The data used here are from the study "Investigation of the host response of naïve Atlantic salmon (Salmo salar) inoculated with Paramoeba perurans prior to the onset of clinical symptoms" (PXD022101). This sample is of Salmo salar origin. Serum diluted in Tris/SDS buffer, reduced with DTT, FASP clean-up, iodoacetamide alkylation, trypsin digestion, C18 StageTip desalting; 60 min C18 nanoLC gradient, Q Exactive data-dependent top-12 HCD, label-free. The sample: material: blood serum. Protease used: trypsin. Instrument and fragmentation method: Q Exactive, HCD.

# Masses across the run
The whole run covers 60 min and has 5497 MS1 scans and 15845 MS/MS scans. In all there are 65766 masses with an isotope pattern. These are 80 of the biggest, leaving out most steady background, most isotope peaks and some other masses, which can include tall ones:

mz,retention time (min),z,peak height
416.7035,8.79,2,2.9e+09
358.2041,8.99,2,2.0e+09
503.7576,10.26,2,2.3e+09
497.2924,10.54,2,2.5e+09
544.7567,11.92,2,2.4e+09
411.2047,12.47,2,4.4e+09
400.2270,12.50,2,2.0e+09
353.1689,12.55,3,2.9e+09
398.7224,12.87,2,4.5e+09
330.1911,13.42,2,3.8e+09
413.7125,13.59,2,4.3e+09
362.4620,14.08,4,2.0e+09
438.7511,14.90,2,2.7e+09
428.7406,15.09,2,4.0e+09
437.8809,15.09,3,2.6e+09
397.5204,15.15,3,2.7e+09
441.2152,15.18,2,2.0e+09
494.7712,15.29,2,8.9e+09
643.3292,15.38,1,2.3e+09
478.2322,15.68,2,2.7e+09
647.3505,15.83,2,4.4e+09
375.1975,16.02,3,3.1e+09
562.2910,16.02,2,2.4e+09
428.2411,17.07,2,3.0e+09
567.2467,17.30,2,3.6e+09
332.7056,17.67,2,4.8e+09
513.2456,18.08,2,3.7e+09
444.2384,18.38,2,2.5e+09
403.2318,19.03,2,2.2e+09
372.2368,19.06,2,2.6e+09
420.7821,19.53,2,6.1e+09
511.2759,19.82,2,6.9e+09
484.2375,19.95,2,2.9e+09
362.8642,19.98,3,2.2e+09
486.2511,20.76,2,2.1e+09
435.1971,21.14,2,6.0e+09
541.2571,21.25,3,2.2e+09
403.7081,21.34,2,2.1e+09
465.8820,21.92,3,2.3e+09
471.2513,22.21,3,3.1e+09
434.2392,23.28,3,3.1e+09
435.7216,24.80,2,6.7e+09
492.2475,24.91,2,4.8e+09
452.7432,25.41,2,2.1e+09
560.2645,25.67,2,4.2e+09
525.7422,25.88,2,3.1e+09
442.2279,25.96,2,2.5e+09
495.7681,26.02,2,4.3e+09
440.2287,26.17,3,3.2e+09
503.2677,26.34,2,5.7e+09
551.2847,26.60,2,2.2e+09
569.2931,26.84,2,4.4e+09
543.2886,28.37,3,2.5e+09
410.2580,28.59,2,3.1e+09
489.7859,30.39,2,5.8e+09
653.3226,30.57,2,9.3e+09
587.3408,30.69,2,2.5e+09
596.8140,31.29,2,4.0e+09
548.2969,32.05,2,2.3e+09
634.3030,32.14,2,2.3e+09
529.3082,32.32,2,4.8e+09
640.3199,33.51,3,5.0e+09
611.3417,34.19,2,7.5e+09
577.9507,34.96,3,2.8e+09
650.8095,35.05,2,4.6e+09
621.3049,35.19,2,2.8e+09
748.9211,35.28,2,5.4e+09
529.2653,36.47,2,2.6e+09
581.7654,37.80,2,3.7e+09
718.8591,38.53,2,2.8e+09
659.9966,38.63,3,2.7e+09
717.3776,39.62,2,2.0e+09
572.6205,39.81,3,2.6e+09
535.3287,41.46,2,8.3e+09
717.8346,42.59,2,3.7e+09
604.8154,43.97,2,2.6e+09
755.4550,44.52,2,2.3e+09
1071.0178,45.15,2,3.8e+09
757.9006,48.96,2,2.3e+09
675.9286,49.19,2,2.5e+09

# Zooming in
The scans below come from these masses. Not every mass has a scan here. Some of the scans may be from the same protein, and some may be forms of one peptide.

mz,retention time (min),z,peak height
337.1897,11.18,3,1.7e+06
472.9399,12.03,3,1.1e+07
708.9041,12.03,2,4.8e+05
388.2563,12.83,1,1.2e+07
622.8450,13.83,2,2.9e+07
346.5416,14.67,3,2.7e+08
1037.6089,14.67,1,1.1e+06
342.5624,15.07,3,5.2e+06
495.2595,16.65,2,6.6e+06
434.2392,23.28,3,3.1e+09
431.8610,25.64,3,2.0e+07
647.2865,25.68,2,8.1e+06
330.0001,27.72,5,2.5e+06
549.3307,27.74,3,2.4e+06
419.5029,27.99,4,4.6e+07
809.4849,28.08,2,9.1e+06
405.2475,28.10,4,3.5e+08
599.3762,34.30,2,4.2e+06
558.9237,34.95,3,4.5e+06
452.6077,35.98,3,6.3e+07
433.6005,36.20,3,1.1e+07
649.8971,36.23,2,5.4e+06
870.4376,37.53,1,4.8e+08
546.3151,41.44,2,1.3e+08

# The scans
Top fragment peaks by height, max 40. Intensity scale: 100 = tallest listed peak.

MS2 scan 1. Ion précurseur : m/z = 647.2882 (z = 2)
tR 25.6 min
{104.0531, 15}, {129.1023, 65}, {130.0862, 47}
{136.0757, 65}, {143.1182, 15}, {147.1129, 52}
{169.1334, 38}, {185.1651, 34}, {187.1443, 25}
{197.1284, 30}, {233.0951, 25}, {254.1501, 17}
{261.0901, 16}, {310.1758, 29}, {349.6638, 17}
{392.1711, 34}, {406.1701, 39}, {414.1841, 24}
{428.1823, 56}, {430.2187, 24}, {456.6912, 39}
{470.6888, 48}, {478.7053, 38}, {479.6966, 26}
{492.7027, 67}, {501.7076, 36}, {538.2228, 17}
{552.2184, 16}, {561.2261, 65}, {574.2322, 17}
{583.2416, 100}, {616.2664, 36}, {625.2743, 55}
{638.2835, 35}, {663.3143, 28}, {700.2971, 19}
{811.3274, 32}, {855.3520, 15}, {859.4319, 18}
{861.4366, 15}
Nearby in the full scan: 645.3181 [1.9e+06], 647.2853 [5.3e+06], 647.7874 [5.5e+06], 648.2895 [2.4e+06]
Candidates:
1. TLAAPYAEEYK with a calcium ion in place of two protons (+37.947 Da); the site is not settled | tentative
From: Apolipoprotein A-I isoform X1 (LOC100136573, A0A1S3NQ06), if the peptide is right
Ions assigned: 129.1023 is y1-H2O; 130.0862 is y1-NH3; 136.0757 is Imm-Y; 147.1129 is y1; 187.1443 is a2; 197.1284 is b2-H2O; 310.1758 is y2; 638.2835 is precursor-H2O^2; 855.3520 is b8

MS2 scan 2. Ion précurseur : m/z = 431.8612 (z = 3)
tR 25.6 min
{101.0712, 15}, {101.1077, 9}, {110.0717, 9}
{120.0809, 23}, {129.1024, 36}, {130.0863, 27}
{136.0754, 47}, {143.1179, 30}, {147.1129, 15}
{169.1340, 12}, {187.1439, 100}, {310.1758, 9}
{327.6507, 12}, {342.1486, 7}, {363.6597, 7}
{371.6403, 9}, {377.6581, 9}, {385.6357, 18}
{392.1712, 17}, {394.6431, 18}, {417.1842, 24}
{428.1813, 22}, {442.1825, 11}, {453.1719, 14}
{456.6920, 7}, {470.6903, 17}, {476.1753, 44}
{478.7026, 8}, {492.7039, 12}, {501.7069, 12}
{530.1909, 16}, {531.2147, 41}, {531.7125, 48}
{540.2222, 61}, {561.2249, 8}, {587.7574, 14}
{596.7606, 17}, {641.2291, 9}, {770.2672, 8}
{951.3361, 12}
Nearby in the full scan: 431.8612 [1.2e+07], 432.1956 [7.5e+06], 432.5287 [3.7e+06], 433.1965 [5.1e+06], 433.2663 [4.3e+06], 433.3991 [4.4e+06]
Candidates:
1. TLAAPYAEEYK with a calcium ion in place of two protons (+37.947 Da) (unlocalised) | tentative
From: Apolipoprotein A-I isoform X1 (LOC100136573, A0A1S3NQ06), if the peptide is right
Ions assigned: 101.1077 is Imm-K; 129.1024 is y1-H2O; 130.0863 is y1-NH3; 136.0754 is Imm-Y; 147.1129 is y1; 187.1439 is a2; 310.1758 is y2; 531.2147 is y9-H2O^2; 531.7125 is y9-NH3^2; 540.2222 is y9^2; 587.7574 is y10-H2O^2; 596.7606 is y10^2

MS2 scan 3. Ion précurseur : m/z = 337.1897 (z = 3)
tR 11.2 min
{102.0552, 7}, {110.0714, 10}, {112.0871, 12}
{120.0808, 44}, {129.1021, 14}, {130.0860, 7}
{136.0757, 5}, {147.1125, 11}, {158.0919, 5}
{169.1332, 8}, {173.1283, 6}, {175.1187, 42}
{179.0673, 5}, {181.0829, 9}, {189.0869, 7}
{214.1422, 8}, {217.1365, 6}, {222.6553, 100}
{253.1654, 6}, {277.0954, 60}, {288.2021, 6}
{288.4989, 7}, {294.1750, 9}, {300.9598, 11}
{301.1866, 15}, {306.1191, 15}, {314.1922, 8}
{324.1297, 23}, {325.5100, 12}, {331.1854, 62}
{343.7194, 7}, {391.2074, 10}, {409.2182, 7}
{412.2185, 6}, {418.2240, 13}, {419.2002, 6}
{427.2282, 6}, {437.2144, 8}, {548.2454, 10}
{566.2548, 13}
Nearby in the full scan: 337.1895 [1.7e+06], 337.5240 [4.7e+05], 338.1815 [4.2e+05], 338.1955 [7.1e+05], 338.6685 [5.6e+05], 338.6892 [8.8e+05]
Candidates:
1. EH(cam)IELRR | tentative
2. (cam)-EHIELRR | speculative
Positional isomers that this scan does not fully resolve.
From: Apolipoprotein A-I isoform X1 (LOC100136573, A0A1S3NQ06), if the peptide is right
Ions assigned, taking the likeliest candidate: 102.0552 is a1; 110.0714 is Imm-H; 112.0871 is Imm-R-NH3; 158.0919 is y1-NH3; 175.1187 is y1; 214.1422 is y3-NH3^2; 222.6553 is y3^2; 294.1750 is y6^3; 306.1191 is b2-H2O; 314.1922 is y2-NH3; 324.1297 is b2; 331.1854 is precursor-H2O^3; 343.7194 is y5^2; 409.2182 is a3; 418.2240 is b6^2; 419.2002 is b3-H2O; 437.2144 is b3; 548.2454 is b4-H2O; 566.2548 is b4

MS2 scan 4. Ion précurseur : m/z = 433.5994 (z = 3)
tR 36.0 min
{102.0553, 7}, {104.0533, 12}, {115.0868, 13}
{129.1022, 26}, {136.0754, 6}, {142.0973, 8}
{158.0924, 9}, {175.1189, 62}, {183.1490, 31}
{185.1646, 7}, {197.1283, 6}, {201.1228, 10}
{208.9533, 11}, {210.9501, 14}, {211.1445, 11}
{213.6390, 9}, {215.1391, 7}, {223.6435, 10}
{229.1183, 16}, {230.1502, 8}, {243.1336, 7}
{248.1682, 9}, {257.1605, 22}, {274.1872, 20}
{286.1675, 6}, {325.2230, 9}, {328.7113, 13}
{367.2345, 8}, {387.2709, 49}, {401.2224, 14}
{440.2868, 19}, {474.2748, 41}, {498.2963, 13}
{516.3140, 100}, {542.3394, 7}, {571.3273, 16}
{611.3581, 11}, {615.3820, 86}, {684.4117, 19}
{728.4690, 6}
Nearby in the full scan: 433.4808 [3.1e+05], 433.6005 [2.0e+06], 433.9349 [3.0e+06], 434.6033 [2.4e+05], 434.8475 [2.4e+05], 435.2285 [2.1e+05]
Candidates:
1. TKLMPIVEIVR | firm
From: Apolipoprotein A-I isoform X1 (LOC100136573, A0A1S3NQ06)
Ions assigned: 102.0553 is Imm-E; 104.0533 is Imm-M; 158.0924 is y1-NH3; 175.1189 is y1; 183.1490 is internal PI-CO; 201.1228 is internal VE-CO; 211.1445 is internal PI; 215.1391 is internal EI-CO; 229.1183 is internal VE; 230.1502 is b2; 243.1336 is internal EI; 257.1605 is y2-NH3; 274.1872 is y2; 286.1675 is b5^2; 325.2230 is b3-H2O; 387.2709 is y3; 474.2748 is b4; 516.3140 is y4; 571.3273 is b5; 615.3820 is y5; 684.4117 is b6; 728.4690 is y6

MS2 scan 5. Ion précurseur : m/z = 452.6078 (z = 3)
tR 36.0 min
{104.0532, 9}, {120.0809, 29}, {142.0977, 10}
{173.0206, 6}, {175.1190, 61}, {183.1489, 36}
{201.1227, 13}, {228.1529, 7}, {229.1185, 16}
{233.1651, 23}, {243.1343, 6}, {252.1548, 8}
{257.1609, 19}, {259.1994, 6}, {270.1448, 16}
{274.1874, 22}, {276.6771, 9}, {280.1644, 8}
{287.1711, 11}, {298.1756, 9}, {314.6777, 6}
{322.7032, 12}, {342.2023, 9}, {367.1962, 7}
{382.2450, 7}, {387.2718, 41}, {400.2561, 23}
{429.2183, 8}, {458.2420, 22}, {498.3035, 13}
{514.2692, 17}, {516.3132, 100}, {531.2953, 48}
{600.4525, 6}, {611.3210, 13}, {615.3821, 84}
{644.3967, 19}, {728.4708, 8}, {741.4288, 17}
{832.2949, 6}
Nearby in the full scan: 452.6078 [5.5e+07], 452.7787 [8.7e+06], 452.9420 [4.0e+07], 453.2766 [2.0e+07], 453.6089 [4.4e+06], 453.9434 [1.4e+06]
Relative to scan 4, the neutral mass is about 57.03 Da heavier. The peaks in common include scan 4's y1, y2, y3, y4, y5 and y6. Shifted by that mass, divided by the ion's charge: that scan's b2 to 287.1711, b4 to 531.2953, b5^2 to 314.6777, b6 to 741.4288.
Candidates:
1. TK(cam)LMPIVEIVR | tentative
2. (cam)-TKLMPIVEIVR | speculative
Positional isomers that this scan does not fully resolve.
From: Apolipoprotein A-I isoform X1 (LOC100136573, A0A1S3NQ06), if the peptide is right
Ions assigned, taking the likeliest candidate: 104.0532 is Imm-M; 175.1190 is y1; 201.1227 is internal VE-CO; 229.1185 is internal VE; 243.1343 is internal EI; 257.1609 is y2-NH3; 270.1448 is b2-NH3; 274.1874 is y2; 287.1711 is b2; 314.6777 is b5^2; 342.2023 is internal IVE; 382.2450 is b3-H2O; 387.2718 is y3; 400.2561 is b3; 498.3035 is y4-H2O; 514.2692 is b4-NH3; 516.3132 is y4; 531.2953 is b4; 611.3210 is b5-NH3; 615.3821 is y5; 728.4708 is y6; 741.4288 is b6

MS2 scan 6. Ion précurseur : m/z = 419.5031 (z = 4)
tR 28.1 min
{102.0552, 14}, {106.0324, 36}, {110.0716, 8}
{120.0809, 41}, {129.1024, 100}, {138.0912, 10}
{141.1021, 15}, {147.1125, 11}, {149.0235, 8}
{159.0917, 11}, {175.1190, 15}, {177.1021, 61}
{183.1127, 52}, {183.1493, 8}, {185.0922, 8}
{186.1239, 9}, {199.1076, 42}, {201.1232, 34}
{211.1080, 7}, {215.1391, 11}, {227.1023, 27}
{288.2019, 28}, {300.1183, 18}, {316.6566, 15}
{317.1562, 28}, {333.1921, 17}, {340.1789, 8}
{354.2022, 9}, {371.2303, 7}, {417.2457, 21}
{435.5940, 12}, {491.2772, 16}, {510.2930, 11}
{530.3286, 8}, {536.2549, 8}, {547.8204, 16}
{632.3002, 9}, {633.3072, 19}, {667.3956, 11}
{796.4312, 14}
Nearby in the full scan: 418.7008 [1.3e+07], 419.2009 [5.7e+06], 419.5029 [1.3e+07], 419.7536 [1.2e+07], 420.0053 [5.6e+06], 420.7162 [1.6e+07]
Candidates:
1. KLEPLIK(cam)EHIELR | good
From: Apolipoprotein A-I isoform X1 (LOC100136573, A0A1S3NQ06)
Ions assigned: 102.0552 is Imm-E; 110.0716 is Imm-H; 175.1190 is y1; 288.2019 is y2; 354.2022 is b3-NH3; 371.2303 is b3; 417.2457 is y3; 435.5940 is y10^3; 491.2772 is y7^2; 530.3286 is y4; 547.8204 is y8^2; 796.4312 is y6

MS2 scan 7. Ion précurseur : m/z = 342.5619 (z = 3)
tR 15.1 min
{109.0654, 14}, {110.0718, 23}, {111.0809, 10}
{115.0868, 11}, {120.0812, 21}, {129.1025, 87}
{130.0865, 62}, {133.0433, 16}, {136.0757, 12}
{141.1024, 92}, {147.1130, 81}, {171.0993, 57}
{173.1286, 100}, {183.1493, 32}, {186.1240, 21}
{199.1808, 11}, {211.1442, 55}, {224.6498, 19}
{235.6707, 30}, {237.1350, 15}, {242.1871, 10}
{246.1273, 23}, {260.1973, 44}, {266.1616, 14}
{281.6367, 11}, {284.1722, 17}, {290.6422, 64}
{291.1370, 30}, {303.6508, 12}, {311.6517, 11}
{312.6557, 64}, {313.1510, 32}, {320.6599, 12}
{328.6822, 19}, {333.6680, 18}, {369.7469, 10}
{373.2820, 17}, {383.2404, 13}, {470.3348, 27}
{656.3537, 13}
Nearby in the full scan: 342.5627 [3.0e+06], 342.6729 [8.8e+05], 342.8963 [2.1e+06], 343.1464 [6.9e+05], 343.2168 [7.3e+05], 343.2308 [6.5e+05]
Candidates:
1. K(cam)KLEPLIK | fair
From: Apolipoprotein A-I isoform X1 (LOC100136573, A0A1S3NQ06), if the peptide is right
Ions assigned: 129.1025 is y1-H2O; 130.0865 is y1-NH3; 147.1130 is y1; 235.6707 is y4^2; 242.1871 is y2-H2O; 260.1973 is y2; 373.2820 is y3; 470.3348 is y4

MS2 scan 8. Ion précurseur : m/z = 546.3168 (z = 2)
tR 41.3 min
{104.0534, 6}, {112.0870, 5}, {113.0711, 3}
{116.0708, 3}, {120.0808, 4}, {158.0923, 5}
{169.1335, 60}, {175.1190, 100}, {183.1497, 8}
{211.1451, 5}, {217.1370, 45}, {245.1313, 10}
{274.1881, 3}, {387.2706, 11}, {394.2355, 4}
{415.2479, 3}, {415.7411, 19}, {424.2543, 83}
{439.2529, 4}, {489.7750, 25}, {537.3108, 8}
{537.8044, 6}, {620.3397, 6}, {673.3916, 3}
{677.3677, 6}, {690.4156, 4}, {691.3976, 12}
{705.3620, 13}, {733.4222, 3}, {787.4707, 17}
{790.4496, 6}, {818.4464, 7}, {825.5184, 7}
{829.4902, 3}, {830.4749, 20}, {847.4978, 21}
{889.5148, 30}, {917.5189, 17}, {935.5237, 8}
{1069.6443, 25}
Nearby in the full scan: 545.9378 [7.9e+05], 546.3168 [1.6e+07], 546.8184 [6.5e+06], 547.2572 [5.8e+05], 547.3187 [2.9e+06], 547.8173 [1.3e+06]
Against scan 4, the neutral mass is about 207.16 Da lighter. Recurring here: that scan's y1, y2 and y3.
Candidates:
1. LMPIVEIVR, carrying a sodium ion in place of a proton (+21.982 Da) at an undetermined site | good
From: Apolipoprotein A-I isoform X1 (LOC100136573, A0A1S3NQ06)
Ions assigned: 104.0534 is Imm-M; 112.0870 is Imm-R-NH3; 158.0923 is y1-NH3; 175.1190 is y1; 183.1497 is internal PI-CO; 211.1451 is internal PI; 217.1370 is a2; 245.1313 is b2; 274.1881 is y2; 387.2706 is y3; 415.2479 is y7-H2O^2; 415.7411 is y7-NH3^2; 424.2543 is y7^2; 489.7750 is y8^2; 537.3108 is precursor-H2O^2; 537.8044 is precursor-NH3^2; 620.3397 is y5-NH3; 673.3916 is internal PIVE(na)IV; 677.3677 is a6; 705.3620 is b6; 733.4222 is y6-NH3; 790.4496 is a7; 818.4464 is b7; 829.4902 is y7-H2O; 830.4749 is y7-NH3; 847.4978 is y7; 889.5148 is a8; 917.5189 is b8

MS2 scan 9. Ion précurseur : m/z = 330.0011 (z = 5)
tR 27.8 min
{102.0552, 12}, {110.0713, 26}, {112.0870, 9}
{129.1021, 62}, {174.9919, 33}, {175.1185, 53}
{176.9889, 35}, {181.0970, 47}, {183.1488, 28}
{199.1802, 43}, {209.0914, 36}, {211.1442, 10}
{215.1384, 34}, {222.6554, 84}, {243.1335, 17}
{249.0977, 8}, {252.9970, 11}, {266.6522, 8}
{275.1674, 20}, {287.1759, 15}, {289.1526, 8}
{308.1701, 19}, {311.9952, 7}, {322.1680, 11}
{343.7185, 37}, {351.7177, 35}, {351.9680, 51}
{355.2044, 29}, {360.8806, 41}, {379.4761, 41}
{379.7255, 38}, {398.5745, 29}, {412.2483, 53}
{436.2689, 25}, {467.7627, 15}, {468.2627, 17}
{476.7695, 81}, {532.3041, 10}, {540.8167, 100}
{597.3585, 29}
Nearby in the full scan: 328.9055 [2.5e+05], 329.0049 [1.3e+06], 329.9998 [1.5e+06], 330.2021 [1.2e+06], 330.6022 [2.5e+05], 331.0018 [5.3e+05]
Candidates:
1. LEPLIKEHIELRR | firm
From: Apolipoprotein A-I isoform X1 (LOC100136573, A0A1S3NQ06)
Ions assigned: 102.0552 is Imm-E; 110.0713 is Imm-H; 112.0870 is Imm-R-NH3; 175.1185 is y1; 183.1488 is internal PL-CO; 211.1442 is internal PL; 215.1384 is a2; 222.6554 is y3^2; 243.1335 is b2; 275.1674 is y6^3; 287.1759 is y4^2; 343.7185 is y5^2; 360.8806 is y8^3; 398.5745 is y9^3; 412.2483 is b7^2; 436.2689 is y10^3; 467.7627 is y7-H2O^2; 468.2627 is y7-H2O^2 isotope; 476.7695 is y7^2; 532.3041 is y8-NH3^2; 540.8167 is y8^2; 597.3585 is y9^2

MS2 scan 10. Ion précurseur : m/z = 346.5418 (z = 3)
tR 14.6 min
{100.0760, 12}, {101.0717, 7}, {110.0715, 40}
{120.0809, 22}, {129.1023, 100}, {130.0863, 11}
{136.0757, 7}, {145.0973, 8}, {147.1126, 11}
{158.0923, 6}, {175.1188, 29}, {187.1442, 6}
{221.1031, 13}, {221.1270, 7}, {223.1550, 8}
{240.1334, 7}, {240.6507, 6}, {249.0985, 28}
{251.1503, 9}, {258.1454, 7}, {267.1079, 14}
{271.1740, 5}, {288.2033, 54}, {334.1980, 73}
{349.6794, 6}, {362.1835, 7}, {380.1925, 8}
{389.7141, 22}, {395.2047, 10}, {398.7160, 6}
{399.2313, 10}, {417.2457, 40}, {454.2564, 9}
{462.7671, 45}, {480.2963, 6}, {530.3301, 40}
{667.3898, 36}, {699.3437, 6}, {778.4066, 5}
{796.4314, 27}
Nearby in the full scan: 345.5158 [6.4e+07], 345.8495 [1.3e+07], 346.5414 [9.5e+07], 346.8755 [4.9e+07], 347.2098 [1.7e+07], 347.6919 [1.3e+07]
Against scan 6, this peptide measures about 637.38 Da lighter. Shared peaks include that scan's y1, y2, y3, y4 and y6.
Candidates:
1. IKEHIELR | firm
From: Apolipoprotein A-I isoform X1 (LOC100136573, A0A1S3NQ06)
Ions assigned: 110.0715 is Imm-H; 158.0923 is y1-NH3; 175.1188 is y1; 223.1550 is internal HI-CO; 240.1334 is internal KE-H2O; 249.0985 is internal EH-H2O; 251.1503 is internal HI; 258.1454 is internal KE; 267.1079 is internal EH; 271.1740 is y2-NH3; 288.2033 is y2; 334.1980 is y5^2; 362.1835 is internal EHI-H2O; 380.1925 is internal EHI; 389.7141 is y6-H2O^2; 395.2047 is internal KEH; 398.7160 is y6^2; 399.2313 is y3-H2O; 417.2457 is y3; 454.2564 is y7-NH3^2; 462.7671 is y7^2; 530.3301 is y4; 667.3898 is y5; 796.4314 is y6

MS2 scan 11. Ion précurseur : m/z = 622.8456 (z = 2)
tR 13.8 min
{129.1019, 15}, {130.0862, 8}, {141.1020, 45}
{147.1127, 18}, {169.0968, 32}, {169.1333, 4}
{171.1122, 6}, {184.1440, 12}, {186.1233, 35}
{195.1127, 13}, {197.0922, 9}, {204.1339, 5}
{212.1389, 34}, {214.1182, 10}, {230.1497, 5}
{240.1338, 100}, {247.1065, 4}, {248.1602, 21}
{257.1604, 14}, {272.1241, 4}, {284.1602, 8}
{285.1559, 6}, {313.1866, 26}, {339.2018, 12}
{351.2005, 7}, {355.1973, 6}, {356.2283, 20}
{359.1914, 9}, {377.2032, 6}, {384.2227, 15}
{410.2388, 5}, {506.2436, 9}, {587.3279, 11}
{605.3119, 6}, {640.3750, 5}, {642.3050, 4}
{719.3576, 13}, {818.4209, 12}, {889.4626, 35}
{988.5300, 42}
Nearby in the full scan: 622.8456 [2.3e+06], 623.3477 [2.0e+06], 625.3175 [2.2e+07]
Candidates:
1. AK(cam)VAVNVEETK | fair
From: Apolipoprotein A-I isoform X1 (LOC100136573, A0A1S3NQ06), if the peptide is right
Ions assigned: 129.1019 is y1-H2O; 130.0862 is y1-NH3; 147.1127 is y1; 171.1122 is internal VA; 186.1233 is internal VN-CO; 214.1182 is internal VN; 230.1497 is y2-H2O; 240.1338 is b2-NH3; 248.1602 is y2; 257.1604 is b2; 285.1559 is internal AVN; 313.1866 is internal VNV; 339.2018 is b3-NH3; 356.2283 is b3; 359.1914 is y3-H2O; 377.2032 is y3; 384.2227 is internal VAVN; 410.2388 is b4-NH3; 506.2436 is y4; 587.3279 is y10^2; 605.3119 is y5; 640.3750 is b6; 719.3576 is y6; 818.4209 is y7; 889.4626 is y8; 988.5300 is y9

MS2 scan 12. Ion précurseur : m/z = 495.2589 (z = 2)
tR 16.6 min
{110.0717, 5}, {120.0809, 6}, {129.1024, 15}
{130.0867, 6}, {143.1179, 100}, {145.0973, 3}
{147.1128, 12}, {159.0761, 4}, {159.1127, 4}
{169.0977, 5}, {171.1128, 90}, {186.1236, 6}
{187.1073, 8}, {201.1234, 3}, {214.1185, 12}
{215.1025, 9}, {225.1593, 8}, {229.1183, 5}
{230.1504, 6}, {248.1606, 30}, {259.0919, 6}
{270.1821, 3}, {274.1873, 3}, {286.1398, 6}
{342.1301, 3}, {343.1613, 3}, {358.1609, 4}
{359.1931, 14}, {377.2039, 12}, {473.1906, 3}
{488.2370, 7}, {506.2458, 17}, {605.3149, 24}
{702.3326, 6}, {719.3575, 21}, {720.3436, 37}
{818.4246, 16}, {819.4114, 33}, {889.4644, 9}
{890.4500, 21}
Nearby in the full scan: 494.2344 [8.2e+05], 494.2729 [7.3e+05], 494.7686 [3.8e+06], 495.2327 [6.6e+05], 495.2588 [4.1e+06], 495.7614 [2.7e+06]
Candidates:
1. VAVN(deam)VEETK | firm
From: Apolipoprotein A-I isoform X1 (LOC100136573, A0A1S3NQ06)
Ions assigned: 129.1024 is y1-H2O; 130.0867 is y1-NH3; 143.1179 is a2; 147.1128 is y1; 171.1128 is b2; 187.1073 is internal VN(deam)-CO; 201.1234 is internal VE-CO; 215.1025 is internal VN(deam); 229.1183 is internal VE; 230.1504 is y2-H2O; 248.1606 is y2; 259.0919 is internal EE; 270.1821 is b3; 286.1398 is internal AVN(deam); 358.1609 is internal VEE; 359.1931 is y3-H2O; 377.2039 is y3; 473.1906 is internal N(deam)VEE; 488.2370 is y4-H2O; 506.2458 is y4; 605.3149 is y5; 702.3326 is y6-H2O; 720.3436 is y6; 819.4114 is y7; 890.4500 is y8

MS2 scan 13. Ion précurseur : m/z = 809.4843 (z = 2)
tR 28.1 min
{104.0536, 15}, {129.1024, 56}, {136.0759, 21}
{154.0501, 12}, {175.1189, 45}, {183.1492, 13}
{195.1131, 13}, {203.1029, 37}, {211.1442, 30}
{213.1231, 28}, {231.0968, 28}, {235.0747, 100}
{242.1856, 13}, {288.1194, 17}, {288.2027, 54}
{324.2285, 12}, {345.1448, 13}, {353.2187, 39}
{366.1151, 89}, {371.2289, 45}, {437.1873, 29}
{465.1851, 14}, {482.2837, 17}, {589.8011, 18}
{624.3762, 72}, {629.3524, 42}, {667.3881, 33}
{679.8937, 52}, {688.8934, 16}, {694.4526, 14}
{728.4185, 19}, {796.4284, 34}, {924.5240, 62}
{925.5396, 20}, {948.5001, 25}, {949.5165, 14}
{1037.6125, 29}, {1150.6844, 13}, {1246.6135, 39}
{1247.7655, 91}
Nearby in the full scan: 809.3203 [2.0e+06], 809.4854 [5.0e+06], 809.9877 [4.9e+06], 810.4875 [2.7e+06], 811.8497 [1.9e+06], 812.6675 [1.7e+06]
Against scan 6, the neutral mass is about 57.03 Da lighter. The peaks in common include that scan's b3, y1, y2 and y6.
Candidates:
1. KLEPLIKEHIELR | firm
From: Apolipoprotein A-I isoform X1 (LOC100136573, A0A1S3NQ06)
Ions assigned: 175.1189 is y1; 183.1492 is internal PL-CO; 211.1442 is internal PL; 242.1856 is b2; 288.2027 is y2; 324.2285 is internal PLI; 353.2187 is b3-H2O; 371.2289 is b3; 624.3762 is y10^2; 667.3881 is y5; 679.8937 is y11-H2O^2; 688.8934 is y11^2; 694.4526 is b6; 796.4284 is y6; 924.5240 is y7; 1037.6125 is y8; 1150.6844 is y9

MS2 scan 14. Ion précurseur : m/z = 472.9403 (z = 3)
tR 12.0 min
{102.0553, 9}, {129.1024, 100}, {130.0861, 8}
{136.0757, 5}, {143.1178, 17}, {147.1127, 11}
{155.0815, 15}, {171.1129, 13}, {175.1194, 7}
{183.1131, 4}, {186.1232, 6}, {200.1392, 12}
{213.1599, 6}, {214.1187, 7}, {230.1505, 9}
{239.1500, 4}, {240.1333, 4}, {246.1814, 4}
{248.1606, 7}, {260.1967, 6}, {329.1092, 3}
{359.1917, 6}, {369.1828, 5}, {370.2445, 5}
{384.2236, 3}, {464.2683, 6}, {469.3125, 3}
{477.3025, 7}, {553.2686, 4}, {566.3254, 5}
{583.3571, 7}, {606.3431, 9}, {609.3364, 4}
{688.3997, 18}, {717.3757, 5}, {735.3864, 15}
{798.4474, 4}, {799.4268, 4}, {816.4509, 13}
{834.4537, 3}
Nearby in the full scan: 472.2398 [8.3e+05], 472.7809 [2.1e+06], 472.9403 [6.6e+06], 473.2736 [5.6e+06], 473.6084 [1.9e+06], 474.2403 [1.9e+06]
Candidates:
1. AKVAVNVEETKTK | firm
From: Apolipoprotein A-I isoform X1 (LOC100136573, A0A1S3NQ06)
Ions assigned: 102.0553 is Imm-E; 129.1024 is y1-H2O; 130.0861 is y1-NH3; 147.1127 is y1; 183.1131 is b2-NH3; 200.1392 is b2; 230.1505 is y2-H2O; 248.1606 is y2; 359.1917 is y6-H2O^2; 370.2445 is b4; 384.2236 is internal VAVN; 469.3125 is b5; 477.3025 is y4; 566.3254 is b6-NH3; 583.3571 is b6; 606.3431 is y5; 609.3364 is y11^2; 717.3757 is y6-H2O; 735.3864 is y6; 816.4509 is y7-H2O; 834.4537 is y7

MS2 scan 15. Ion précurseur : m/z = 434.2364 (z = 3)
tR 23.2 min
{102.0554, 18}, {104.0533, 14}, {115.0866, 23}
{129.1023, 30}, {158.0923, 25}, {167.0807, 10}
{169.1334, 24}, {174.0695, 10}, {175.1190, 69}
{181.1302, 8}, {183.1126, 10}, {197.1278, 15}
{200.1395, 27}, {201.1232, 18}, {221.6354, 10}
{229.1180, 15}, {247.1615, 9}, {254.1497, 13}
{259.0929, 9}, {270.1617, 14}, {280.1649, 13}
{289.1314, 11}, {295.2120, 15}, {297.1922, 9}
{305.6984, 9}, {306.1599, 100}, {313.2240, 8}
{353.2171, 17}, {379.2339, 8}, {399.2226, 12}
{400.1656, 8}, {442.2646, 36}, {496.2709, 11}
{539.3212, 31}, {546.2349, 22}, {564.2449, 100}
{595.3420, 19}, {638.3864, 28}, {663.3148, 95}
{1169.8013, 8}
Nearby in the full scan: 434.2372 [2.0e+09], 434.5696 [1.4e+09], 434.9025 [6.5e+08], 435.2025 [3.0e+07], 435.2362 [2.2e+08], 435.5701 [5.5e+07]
Candidates:
1. AKIEPVVEEMR | firm
From: Apolipoprotein A-I isoform X1 (LOC100136573, A0A1S3NQ06)
Ions assigned: 102.0554 is Imm-E; 104.0533 is Imm-M; 158.0923 is y1-NH3; 169.1334 is internal PV-CO; 175.1190 is y1; 183.1126 is b2-NH3; 197.1278 is internal PV; 200.1395 is b2; 201.1232 is internal VE-CO; 221.6354 is b4^2; 229.1180 is internal VE; 259.0929 is internal EE; 270.1617 is b5^2; 289.1314 is y2-NH3; 295.2120 is b3-H2O; 306.1599 is y2; 313.2240 is b3; 442.2646 is b4; 539.3212 is b5; 546.2349 is y4-H2O; 564.2449 is y4; 638.3864 is b6; 663.3148 is y5

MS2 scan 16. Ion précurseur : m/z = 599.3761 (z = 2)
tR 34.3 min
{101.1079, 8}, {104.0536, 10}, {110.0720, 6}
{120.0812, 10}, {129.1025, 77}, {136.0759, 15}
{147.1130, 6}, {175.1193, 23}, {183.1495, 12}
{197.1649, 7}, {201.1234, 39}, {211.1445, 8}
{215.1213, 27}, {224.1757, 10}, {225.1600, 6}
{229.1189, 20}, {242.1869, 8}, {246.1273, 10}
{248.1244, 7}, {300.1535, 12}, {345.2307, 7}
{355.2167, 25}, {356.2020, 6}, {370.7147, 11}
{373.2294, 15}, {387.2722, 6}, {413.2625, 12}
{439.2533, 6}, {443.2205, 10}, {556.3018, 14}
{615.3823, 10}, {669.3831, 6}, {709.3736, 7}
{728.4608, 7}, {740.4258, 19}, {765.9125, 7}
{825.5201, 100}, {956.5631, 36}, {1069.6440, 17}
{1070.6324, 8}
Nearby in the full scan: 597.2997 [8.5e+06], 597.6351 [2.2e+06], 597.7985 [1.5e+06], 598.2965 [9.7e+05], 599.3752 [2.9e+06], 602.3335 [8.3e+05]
Compared with scan 4, this peptide measures about 101.04 Da lighter. The peaks in common include that scan's y1, y3, y5 and y6. Shifted by that mass: scan 4's b4 to 373.2294 (b3 here).
Candidates:
1. KLMPIVEIVR | firm
From: Apolipoprotein A-I isoform X1 (LOC100136573, A0A1S3NQ06)
Ions assigned: 101.1079 is a1; 104.0536 is Imm-M; 175.1193 is y1; 183.1495 is internal PI-CO; 201.1234 is internal VE-CO; 211.1445 is internal PI; 224.1757 is b2-H2O; 225.1600 is b2-NH3; 229.1189 is internal VE; 242.1869 is b2; 345.2307 is a3; 355.2167 is b3-H2O; 356.2020 is b3-NH3; 373.2294 is b3; 387.2722 is y3; 413.2625 is y7^2; 439.2533 is internal PIVE; 615.3823 is y5; 728.4608 is y6; 825.5201 is y7; 956.5631 is y8; 1069.6440 is y9

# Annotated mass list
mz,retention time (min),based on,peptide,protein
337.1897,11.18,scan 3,EH(cam)IELRR (only a guess),"Apolipoprotein A-I isoform X1 (A0A1S3NQ06), if the peptide is right"
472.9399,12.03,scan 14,AKVAVNVEETKTK,Apolipoprotein A-I isoform X1 (A0A1S3NQ06)
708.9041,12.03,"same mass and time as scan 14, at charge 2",AKVAVNVEETKTK,Apolipoprotein A-I isoform X1 (A0A1S3NQ06)
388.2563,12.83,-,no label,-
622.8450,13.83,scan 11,AK(cam)VAVNVEETK (uncertain),"Apolipoprotein A-I isoform X1 (A0A1S3NQ06), if the peptide is right"
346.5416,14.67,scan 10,IKEHIELR,Apolipoprotein A-I isoform X1 (A0A1S3NQ06)
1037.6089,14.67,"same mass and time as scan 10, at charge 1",IKEHIELR,Apolipoprotein A-I isoform X1 (A0A1S3NQ06)
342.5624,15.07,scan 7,K(cam)KLEPLIK (uncertain),"Apolipoprotein A-I isoform X1 (A0A1S3NQ06), if the peptide is right"
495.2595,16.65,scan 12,VAVN(deam)VEETK,Apolipoprotein A-I isoform X1 (A0A1S3NQ06)
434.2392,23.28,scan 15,AKIEPVVEEMR,Apolipoprotein A-I isoform X1 (A0A1S3NQ06)
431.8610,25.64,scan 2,"TLAAPYAEEYK, carrying a calcium ion in place of two protons (+37.947 Da) at an undetermined site (only a guess)","Apolipoprotein A-I isoform X1 (A0A1S3NQ06), if the peptide is right"
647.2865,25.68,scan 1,TLAAPYAEEYK + a calcium ion in place of two protons (+37.947 Da) (site open) (only a guess),"Apolipoprotein A-I isoform X1 (A0A1S3NQ06), if the peptide is right"
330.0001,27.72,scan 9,LEPLIKEHIELRR,Apolipoprotein A-I isoform X1 (A0A1S3NQ06)
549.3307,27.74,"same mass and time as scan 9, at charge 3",LEPLIKEHIELRR,Apolipoprotein A-I isoform X1 (A0A1S3NQ06)
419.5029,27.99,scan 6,KLEPLIK(cam)EHIELR,Apolipoprotein A-I isoform X1 (A0A1S3NQ06)
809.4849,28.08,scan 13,KLEPLIKEHIELR,Apolipoprotein A-I isoform X1 (A0A1S3NQ06)
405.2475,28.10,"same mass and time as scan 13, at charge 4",KLEPLIKEHIELR,Apolipoprotein A-I isoform X1 (A0A1S3NQ06)
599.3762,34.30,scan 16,KLMPIVEIVR,Apolipoprotein A-I isoform X1 (A0A1S3NQ06)
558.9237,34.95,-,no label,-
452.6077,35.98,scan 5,TK(cam)LMPIVEIVR (uncertain),"Apolipoprotein A-I isoform X1 (A0A1S3NQ06), if the peptide is right"
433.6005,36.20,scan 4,TKLMPIVEIVR,Apolipoprotein A-I isoform X1 (A0A1S3NQ06)
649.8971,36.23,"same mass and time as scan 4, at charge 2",TKLMPIVEIVR,Apolipoprotein A-I isoform X1 (A0A1S3NQ06)
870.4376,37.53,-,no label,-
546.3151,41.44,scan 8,LMPIVEIVR with a sodium ion in place of a proton (+21.982 Da) (unlocalised),Apolipoprotein A-I isoform X1 (A0A1S3NQ06)

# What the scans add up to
- Scans 4, 6, 8, 9, 10, 12, 13, 14, 15 and 16: 9 peptides of Apolipoprotein A-I isoform X1 (LOC100136573, A0A1S3NQ06). These scans cover residues 138-151 and 159-191 of its 262 residues. Scans 1, 2, 3, 5, 7 and 11 may belong here too.